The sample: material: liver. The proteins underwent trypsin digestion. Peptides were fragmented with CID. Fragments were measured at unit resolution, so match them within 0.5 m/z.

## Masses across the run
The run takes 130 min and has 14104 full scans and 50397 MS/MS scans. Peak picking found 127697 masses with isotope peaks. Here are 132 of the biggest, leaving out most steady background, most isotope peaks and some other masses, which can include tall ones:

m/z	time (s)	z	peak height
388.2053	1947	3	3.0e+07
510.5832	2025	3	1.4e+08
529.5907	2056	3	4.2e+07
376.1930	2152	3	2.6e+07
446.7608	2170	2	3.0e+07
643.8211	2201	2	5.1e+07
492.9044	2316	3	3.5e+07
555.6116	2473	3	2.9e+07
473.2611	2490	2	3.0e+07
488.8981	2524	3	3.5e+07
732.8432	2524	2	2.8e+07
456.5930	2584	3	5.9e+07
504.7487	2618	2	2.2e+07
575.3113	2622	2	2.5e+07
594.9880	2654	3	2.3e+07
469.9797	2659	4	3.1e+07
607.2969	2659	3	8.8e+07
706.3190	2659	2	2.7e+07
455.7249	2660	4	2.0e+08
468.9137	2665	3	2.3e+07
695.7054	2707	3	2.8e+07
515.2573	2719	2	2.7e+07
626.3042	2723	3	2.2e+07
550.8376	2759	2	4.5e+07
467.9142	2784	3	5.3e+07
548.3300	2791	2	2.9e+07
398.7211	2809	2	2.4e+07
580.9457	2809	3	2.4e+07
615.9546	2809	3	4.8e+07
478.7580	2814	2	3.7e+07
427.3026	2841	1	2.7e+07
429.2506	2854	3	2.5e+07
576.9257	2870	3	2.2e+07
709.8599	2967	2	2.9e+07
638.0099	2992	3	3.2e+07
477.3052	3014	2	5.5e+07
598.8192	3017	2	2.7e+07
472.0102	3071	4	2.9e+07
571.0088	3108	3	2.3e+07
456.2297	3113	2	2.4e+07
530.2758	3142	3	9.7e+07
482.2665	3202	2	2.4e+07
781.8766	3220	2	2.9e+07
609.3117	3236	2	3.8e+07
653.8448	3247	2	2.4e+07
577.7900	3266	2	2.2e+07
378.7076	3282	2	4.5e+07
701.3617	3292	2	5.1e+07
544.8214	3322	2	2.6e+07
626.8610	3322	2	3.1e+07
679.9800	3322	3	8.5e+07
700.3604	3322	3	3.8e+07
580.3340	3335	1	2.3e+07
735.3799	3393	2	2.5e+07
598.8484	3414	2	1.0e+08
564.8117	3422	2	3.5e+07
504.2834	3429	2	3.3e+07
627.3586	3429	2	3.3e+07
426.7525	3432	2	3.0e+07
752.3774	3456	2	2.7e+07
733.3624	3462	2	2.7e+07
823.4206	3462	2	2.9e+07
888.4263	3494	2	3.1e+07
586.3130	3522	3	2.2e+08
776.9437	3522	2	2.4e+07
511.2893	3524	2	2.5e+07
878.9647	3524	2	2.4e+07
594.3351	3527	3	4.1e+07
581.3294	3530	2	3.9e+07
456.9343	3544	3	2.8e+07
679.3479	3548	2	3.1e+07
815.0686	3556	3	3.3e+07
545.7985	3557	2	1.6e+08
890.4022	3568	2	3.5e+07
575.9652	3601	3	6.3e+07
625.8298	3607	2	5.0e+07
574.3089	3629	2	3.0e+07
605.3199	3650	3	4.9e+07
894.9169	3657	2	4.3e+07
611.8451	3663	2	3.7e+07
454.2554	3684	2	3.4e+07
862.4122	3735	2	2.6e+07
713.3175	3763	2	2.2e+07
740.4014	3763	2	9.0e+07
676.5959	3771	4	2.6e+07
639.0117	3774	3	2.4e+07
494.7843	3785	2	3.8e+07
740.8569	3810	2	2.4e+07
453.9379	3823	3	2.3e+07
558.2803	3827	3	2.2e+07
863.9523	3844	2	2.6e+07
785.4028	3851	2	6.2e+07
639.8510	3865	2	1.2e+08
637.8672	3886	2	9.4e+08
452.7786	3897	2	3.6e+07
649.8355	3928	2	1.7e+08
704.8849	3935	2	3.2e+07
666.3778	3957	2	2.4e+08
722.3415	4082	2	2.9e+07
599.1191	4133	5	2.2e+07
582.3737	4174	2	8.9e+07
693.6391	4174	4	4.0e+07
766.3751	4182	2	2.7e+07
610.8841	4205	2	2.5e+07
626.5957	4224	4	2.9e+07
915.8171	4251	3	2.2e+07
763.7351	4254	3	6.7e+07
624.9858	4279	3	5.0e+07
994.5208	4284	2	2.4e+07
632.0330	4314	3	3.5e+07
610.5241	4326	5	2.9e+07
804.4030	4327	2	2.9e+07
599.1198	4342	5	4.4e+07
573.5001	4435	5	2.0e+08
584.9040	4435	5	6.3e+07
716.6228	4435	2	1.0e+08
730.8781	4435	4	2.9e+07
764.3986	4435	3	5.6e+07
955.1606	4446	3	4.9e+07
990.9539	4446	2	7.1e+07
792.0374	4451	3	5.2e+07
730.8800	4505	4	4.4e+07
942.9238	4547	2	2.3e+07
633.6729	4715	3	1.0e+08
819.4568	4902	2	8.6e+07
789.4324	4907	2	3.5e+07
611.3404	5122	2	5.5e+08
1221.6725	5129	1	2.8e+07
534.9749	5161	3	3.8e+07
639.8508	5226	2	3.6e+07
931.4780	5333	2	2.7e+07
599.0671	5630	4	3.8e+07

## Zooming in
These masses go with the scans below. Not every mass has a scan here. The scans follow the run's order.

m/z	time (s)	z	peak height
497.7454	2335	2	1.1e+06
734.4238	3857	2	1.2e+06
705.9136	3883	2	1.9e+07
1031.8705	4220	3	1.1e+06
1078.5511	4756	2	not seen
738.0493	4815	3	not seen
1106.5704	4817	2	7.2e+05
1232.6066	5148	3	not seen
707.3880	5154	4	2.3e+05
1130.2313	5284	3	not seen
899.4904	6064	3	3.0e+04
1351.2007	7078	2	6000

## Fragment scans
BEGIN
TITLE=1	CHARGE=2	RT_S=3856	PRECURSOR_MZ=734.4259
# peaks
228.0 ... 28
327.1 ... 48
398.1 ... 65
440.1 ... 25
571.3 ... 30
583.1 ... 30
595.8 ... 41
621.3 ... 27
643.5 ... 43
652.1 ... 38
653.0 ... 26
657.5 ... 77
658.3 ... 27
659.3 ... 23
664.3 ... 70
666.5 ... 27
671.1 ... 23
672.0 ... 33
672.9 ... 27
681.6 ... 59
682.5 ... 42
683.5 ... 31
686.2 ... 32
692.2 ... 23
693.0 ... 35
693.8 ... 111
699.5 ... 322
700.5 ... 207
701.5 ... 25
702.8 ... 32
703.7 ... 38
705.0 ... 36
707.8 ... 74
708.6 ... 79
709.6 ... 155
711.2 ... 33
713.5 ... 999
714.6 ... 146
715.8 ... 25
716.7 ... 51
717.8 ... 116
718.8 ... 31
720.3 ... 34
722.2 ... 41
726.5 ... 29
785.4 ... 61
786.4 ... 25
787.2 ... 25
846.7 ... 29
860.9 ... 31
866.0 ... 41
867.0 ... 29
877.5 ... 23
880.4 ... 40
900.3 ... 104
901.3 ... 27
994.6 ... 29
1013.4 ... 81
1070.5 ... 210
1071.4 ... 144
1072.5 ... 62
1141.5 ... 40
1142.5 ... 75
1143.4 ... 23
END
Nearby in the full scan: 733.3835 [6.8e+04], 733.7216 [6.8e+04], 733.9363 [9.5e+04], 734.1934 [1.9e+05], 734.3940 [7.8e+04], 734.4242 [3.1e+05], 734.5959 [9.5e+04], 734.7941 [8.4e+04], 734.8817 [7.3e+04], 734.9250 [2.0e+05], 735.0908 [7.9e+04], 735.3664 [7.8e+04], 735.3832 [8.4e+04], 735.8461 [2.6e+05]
Identified fragments: none made
Possible sequences: not identified

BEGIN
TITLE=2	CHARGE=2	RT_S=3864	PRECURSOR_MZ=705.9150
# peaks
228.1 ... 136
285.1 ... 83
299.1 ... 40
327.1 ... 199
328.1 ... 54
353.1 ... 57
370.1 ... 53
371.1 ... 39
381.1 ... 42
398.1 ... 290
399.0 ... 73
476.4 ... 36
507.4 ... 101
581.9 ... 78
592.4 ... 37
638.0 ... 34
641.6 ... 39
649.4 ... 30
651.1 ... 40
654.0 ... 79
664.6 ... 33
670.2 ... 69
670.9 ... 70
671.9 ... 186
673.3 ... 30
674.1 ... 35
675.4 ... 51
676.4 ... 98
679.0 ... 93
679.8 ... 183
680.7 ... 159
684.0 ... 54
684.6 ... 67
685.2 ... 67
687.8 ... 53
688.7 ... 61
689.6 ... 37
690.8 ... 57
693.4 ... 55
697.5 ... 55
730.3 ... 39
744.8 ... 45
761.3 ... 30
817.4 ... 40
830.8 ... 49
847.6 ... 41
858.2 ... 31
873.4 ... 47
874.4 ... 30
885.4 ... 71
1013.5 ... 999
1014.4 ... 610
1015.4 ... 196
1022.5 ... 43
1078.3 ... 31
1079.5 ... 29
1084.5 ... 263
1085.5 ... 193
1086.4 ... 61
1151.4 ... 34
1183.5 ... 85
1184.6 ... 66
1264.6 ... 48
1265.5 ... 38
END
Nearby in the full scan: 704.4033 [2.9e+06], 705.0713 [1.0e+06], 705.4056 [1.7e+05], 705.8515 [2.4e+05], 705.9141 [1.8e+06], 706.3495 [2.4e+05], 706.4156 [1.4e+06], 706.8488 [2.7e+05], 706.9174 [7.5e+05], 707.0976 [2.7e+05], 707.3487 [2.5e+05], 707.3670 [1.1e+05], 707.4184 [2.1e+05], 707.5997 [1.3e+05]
Identified fragments: 730.3 is y6, 817.4 is y7 +S, 1013.5 is y9 +PV, 507.4 is y9++, 1084.5 is y10 +A, 1183.5 is y11 +V, 592.4 is y11++, 649.4 is y12++ +N, 228.1 is b2 +LN, 327.1 is b3 +V, 398.1 is b4 +A, 1022.5 is b10, 1151.4 is b11 +E, 1264.6 is b12 +I, 381.1 is b4-NH3, 299.1 is a3, 370.1 is a4, 399.0 is b4 isotope, 1014.4 is y9 isotope, 1085.5 is y10 isotope, 1184.6 is y11 isotope, 1265.5 is b12 isotope
Possible sequences:
1. LNVAPVSDIIEIK (confident, 99%)

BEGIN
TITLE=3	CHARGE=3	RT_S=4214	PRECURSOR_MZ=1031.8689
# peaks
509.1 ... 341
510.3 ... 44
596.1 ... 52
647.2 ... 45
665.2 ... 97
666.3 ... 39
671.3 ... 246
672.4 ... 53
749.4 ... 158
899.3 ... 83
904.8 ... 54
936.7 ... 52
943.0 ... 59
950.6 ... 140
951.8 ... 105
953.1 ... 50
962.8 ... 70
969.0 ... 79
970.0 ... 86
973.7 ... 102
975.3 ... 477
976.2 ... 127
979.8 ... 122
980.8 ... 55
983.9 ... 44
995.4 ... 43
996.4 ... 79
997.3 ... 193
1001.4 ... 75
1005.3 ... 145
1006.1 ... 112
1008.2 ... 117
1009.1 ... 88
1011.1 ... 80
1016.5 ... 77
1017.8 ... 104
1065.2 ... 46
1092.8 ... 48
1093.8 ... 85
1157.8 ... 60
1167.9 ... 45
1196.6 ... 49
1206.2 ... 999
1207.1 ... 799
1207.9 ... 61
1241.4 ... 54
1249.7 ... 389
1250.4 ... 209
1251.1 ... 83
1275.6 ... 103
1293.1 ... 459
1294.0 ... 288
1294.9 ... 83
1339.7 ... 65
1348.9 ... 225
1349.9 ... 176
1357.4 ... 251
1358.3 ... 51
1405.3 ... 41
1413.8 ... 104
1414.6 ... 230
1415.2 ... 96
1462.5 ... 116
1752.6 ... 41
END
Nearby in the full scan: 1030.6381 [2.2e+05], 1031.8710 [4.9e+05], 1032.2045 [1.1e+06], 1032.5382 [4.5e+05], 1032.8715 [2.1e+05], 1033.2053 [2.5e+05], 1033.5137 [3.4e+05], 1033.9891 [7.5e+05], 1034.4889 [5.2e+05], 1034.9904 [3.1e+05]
Identified fragments: 1016.5 is y10, 671.3 is y13++ +PLD, 749.4 is y15++ +GV, 950.6 is y19++, 1008.2 is y20++ +D, 1157.8 is y23++ +EGL, 1206.2 is y24++ +P, 1249.7 is y25++ +S, 1293.1 is y26++ +S, 1357.4 is y27++ +Q, 1413.8 is y28++ +L, 943.0 is y28+++, 1462.5 is y29++ +P, 975.3 is y29+++, 665.2 is b6-H2O, 509.1 is b4 or y10++
Possible sequences:
1. [+57.0215]-LPLQSSPEGLDAAFIGVPLDTGTSNRPGAR (unlikely, 35%)

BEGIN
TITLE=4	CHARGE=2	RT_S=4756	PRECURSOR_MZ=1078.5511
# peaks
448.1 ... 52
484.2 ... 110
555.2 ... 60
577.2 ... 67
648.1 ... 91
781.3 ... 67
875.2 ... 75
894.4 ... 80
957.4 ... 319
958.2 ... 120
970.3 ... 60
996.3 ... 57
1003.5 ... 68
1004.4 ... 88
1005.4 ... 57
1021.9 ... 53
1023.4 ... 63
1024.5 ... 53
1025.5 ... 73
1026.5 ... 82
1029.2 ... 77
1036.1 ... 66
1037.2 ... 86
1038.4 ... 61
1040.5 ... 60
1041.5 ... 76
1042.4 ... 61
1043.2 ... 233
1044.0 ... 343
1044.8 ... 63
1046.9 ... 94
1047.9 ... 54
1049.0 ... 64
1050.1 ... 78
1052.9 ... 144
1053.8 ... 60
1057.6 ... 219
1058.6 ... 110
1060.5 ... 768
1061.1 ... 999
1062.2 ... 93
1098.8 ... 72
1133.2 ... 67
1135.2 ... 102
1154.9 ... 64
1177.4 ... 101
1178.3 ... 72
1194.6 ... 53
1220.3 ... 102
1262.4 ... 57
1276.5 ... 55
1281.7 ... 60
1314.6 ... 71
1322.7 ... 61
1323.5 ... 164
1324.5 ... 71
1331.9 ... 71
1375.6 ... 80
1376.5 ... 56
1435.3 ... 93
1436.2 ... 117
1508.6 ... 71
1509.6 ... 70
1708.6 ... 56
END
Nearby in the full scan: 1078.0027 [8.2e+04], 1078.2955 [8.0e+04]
Identified fragments: 448.1 is y4, 577.2 is y5 +E, 648.1 is y6 +A, 875.2 is y8 +NL, 1004.4 is y9 +E, 1133.2 is y10 +E, 1262.4 is y11 +E, 1375.6 is y12 +L, 1021.9 is y19++, 781.3 is b8, 894.4 is b9 +L, 1023.4 is b10 +E, 1281.7 is b12 +EE, 1508.6 is b14 +NL, 1708.6 is b16 +AE, 1024.5 is b10 isotope, 1376.5 is y12 isotope, 1509.6 is b14 isotope
Possible sequences:
1. IAIAALEVLEEENLAEN[+0.9840]ADK (likely, 80%)

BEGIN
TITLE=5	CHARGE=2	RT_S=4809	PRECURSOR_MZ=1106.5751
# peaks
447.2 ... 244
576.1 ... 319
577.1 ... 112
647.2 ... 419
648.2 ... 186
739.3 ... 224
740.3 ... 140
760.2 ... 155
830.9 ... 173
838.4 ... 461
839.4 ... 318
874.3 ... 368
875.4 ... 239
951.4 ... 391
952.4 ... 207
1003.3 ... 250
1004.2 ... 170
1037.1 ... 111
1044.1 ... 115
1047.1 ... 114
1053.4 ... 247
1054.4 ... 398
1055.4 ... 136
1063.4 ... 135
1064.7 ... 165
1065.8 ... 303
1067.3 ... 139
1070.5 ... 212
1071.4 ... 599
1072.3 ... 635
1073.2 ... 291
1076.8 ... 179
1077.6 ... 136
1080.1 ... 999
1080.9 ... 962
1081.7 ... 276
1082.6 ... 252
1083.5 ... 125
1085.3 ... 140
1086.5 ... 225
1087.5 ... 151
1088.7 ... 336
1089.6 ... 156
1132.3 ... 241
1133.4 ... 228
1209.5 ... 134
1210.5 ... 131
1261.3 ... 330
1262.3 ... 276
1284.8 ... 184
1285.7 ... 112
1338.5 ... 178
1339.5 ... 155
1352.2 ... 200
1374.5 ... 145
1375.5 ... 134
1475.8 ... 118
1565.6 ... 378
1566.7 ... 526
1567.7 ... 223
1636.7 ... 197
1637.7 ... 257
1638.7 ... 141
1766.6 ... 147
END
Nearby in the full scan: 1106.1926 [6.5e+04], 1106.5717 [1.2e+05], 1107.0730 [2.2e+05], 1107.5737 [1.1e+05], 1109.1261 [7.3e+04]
Identified fragments: 447.2 is y4, 576.1 is y5 +E, 647.2 is y6 +A, 760.2 is y7 +L, 874.3 is y8 +N, 1003.3 is y9 +E, 1132.3 is y10 +E, 1261.3 is y11 +E, 1374.5 is y12 +L, 739.3 is b7, 838.4 is b8 +V, 951.4 is b9 +L, 1209.5 is b11 +EE, 1338.5 is b12 +E, 1565.6 is b14 +NL, 1636.7 is b15 +A, 577.1 is y5 isotope, 648.2 is y6 isotope, 740.3 is b7 isotope, 839.4 is b8 isotope, 875.4 is y8 isotope, 952.4 is b9 isotope, 1004.2 is y9 isotope, 1262.3 is y11 isotope, 1339.5 is b12 isotope, 1375.5 is y12 isotope
Possible sequences:
1. [+57.0215]-IAIAALEVLEEENLAENADK (likely, 75%)

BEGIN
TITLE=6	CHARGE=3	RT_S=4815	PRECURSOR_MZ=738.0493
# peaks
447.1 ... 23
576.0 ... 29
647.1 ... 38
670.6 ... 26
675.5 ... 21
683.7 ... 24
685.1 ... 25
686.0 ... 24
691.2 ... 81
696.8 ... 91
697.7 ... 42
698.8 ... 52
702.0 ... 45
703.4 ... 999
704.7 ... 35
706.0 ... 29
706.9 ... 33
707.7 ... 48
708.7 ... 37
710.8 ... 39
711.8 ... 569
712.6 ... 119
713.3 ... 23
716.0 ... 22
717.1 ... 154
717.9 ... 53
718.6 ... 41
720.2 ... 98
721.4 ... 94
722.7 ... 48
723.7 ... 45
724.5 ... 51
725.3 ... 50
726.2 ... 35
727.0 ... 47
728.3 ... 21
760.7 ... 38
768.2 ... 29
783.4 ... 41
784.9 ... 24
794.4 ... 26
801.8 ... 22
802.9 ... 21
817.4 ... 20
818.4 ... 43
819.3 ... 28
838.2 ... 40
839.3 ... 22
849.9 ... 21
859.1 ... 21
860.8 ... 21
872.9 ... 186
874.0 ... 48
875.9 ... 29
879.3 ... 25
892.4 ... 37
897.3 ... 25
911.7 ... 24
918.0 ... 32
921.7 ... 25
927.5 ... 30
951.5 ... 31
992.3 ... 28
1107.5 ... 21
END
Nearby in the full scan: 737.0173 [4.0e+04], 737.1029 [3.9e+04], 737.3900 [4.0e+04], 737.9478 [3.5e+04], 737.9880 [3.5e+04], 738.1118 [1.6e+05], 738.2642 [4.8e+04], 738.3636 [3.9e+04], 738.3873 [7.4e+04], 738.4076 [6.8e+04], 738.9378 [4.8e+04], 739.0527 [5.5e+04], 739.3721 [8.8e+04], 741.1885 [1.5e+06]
Identified fragments: 951.5 is b9
Possible sequences:
1. [+57.0215]-IAIAALEVLEEENLAENADK (unlikely, 35%)

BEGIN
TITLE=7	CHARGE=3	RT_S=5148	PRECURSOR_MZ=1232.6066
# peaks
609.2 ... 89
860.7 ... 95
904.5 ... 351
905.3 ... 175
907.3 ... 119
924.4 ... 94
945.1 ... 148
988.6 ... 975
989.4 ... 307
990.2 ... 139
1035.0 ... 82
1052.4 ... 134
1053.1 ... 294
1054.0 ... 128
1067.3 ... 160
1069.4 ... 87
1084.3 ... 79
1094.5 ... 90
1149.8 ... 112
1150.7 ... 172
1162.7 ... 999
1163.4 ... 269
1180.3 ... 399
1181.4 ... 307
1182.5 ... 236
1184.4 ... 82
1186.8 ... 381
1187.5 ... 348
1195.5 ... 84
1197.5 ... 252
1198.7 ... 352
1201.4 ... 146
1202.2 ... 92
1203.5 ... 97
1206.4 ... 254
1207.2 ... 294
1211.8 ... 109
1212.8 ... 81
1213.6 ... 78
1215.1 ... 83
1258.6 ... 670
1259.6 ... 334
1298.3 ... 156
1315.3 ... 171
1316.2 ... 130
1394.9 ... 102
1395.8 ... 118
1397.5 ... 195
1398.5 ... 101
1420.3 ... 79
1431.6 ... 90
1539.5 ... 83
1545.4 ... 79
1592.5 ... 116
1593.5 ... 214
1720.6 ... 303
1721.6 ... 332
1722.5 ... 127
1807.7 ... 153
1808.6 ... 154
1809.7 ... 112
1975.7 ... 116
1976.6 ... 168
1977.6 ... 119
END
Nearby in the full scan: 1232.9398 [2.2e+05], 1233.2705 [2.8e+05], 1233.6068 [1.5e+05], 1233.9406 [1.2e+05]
Identified fragments: 609.2 is y5, 1397.5 is y11, 1807.7 is y15, 904.5 is y15++, 1975.7 is y17 +PA, 988.6 is y17++, 1052.4 is y18++ +Q, 1258.6 is y22++, 1315.3 is y23++ +L, 1394.9 is y24++ +C[+57.0215], 907.3 is b9, 1067.3 is b10 +C[+57.0215], 1180.3 is b11 +L, 1592.5 is b15, 1720.6 is b16 +Q, 860.7 is b16++, 945.1 is b18++ +PA, 1149.8 is b22++, 1084.3 is b21-H2O++, 1184.4 is b23-H2O++, 1181.4 is b11 isotope, 1398.5 is y11 isotope, 1721.6 is b16 isotope, 1808.6 is y15 isotope, 1976.6 is y17 isotope
Possible sequences:
1. [+57.0215]-GHALGETLAC[+57.0215]LPSEVQPAPSLLSQEEWESLFSR (unlikely, 35%)

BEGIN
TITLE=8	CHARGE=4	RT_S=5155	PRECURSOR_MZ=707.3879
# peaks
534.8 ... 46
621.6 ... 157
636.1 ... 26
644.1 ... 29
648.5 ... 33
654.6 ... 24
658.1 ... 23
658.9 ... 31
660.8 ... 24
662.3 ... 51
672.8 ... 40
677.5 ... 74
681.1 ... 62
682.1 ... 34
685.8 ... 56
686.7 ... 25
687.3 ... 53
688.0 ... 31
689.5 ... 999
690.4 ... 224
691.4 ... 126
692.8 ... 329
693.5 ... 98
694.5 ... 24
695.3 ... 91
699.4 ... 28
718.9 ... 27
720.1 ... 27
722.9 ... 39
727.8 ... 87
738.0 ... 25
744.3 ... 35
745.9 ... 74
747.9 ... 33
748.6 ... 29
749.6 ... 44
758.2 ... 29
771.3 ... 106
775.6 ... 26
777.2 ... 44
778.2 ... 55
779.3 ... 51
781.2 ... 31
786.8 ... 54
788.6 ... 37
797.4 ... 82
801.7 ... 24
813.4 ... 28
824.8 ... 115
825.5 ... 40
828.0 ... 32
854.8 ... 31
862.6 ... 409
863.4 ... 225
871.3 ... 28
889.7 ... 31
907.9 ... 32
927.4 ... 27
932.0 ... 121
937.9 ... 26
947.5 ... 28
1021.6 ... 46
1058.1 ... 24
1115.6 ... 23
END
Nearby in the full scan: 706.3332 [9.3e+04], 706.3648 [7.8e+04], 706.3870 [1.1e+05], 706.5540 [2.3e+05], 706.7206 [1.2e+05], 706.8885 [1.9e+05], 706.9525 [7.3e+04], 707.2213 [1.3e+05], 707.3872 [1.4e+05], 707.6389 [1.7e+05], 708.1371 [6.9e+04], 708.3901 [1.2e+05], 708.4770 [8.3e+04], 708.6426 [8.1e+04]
Identified fragments: none made
Possible sequences: unassigned

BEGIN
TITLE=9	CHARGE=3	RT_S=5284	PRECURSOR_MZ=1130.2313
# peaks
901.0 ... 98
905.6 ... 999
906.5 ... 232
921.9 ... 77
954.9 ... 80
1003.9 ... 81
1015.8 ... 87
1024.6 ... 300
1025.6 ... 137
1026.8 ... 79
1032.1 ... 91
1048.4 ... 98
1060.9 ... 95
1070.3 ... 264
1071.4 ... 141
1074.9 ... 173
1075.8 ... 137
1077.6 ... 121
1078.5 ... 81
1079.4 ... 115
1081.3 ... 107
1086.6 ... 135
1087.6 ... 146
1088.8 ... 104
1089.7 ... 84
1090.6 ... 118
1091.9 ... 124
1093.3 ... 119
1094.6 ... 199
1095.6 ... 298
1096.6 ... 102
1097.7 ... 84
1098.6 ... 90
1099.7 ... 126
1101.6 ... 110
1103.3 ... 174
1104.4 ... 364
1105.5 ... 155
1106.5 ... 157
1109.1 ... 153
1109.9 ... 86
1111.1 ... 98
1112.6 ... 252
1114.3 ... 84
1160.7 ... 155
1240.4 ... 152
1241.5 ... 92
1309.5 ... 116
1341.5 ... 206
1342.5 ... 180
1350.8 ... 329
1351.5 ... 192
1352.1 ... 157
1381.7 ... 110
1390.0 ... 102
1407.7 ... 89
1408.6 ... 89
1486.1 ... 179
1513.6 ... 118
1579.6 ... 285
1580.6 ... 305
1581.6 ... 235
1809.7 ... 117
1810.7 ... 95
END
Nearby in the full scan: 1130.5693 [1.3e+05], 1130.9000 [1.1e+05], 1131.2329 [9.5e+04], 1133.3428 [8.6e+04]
Identified fragments: 1070.3 is y9, 1240.4 is y11 +GI, 1341.5 is y12 +T, 1809.7 is y17, 905.6 is y17++, 954.9 is y18++ +V, 1048.4 is b9, 1579.6 is b14, 1024.6 is b19++, 1074.9 is b20++ +T, 1103.3 is b21++ +G, 1071.4 is y9 isotope, 1241.5 is y11 isotope, 1342.5 is y12 isotope, 1810.7 is y17 isotope
Possible sequences:
1. KVPGFVC[+57.0215]FLTSEDVPGSNITGIFNDETVFAK (probable, 90%)

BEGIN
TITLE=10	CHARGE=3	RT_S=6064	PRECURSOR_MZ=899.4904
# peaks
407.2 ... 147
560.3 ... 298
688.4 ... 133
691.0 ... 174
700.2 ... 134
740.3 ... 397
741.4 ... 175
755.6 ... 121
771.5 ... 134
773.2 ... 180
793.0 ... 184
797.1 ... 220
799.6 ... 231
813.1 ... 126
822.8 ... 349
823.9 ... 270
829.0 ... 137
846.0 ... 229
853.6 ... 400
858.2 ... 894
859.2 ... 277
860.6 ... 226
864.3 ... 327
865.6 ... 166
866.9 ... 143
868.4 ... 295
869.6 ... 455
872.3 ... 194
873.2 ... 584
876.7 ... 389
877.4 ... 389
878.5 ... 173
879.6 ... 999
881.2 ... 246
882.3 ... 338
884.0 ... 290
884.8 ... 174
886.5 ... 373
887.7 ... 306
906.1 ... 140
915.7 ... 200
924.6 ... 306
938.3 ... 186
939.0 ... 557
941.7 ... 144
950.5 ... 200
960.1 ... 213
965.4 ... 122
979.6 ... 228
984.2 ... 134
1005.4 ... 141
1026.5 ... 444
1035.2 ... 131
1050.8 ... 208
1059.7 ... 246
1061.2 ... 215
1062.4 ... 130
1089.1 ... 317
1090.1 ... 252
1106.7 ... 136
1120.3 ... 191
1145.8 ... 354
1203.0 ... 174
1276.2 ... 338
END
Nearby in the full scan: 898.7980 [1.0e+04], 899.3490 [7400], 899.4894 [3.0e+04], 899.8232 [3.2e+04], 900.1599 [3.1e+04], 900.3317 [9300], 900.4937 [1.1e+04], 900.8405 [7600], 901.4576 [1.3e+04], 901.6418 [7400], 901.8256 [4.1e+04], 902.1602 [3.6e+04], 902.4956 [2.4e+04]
Identified fragments: 407.2 is y3 +LFK, 868.4 is y7, 879.6 is y15++, 822.8 is b14++, 858.2 is b15++ +A, 950.5 is b17++ +LA, 1089.1 is b19++ +NY, 1145.8 is b20++ +I, 691.0 is b12-H2O++, 906.1 is b16-H2O++, 941.7 is b17-H2O++, 700.2 is b12++ or y12++
Possible sequences:
1. [+57.0215]-IVEAVKELDQDTVFALANYILFK (unlikely, 35%)

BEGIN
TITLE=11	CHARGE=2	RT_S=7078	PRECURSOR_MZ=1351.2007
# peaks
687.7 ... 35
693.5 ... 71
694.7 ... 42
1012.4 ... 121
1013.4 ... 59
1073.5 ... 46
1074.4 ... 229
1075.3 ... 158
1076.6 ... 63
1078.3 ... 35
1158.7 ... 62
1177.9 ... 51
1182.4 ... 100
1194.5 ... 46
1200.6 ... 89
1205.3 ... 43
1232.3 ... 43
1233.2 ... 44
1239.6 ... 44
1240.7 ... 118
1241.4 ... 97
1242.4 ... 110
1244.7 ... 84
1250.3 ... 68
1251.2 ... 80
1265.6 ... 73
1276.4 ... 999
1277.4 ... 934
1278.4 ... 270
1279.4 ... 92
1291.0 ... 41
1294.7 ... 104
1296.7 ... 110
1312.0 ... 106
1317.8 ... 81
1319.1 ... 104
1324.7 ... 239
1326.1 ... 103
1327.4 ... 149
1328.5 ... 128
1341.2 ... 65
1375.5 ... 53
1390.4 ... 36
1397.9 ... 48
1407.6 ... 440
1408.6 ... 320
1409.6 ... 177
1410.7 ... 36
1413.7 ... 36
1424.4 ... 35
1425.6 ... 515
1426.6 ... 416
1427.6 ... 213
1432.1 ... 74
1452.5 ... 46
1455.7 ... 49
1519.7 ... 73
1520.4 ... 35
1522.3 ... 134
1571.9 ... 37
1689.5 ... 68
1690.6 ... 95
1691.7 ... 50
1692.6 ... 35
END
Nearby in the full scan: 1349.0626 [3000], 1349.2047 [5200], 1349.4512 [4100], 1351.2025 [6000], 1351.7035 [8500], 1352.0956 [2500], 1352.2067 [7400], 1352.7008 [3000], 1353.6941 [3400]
Identified fragments: 1276.4 is y11, 1375.5 is y12 +V, 1519.7 is y14 +GS, 1012.4 is b9, 1182.4 is b11 +GL, 1239.6 is b12 +G, 1425.6 is b14 +SV, 1690.6 is b17 +PPA, 1407.6 is b14-H2O, 1013.4 is b9 isotope, 1277.4 is y11 isotope, 1408.6 is b14-H2O isotope, 1426.6 is b14 isotope, 1691.7 is b17 isotope
Possible sequences:
1. DIDITPMLIGLGSVPPAFQLC[+57.0215]FIPS (probable, 90%)

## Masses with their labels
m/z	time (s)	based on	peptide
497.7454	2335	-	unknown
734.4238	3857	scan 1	unknown
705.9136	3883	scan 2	LNVAPVSDIIEIK
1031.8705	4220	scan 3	[+57.0215]-LPLQSSPEGLDAAFIGVPLDTGTSNRPGAR (only a guess)
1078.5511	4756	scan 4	IAIAALEVLEEENLAEN[+0.9840]ADK (uncertain)
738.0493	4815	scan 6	[+57.0215]-IAIAALEVLEEENLAENADK (only a guess)
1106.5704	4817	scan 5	[+57.0215]-IAIAALEVLEEENLAENADK (uncertain)
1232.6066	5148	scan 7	[+57.0215]-GHALGETLAC[+57.0215]LPSEVQPAPSLLSQEEWESLFSR (only a guess)
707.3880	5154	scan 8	unknown
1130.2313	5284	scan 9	KVPGFVC[+57.0215]FLTSEDVPGSNITGIFNDETVFAK
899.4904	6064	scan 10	[+57.0215]-IVEAVKELDQDTVFALANYILFK (only a guess)
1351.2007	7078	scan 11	DIDITPMLIGLGSVPPAFQLC[+57.0215]FIPS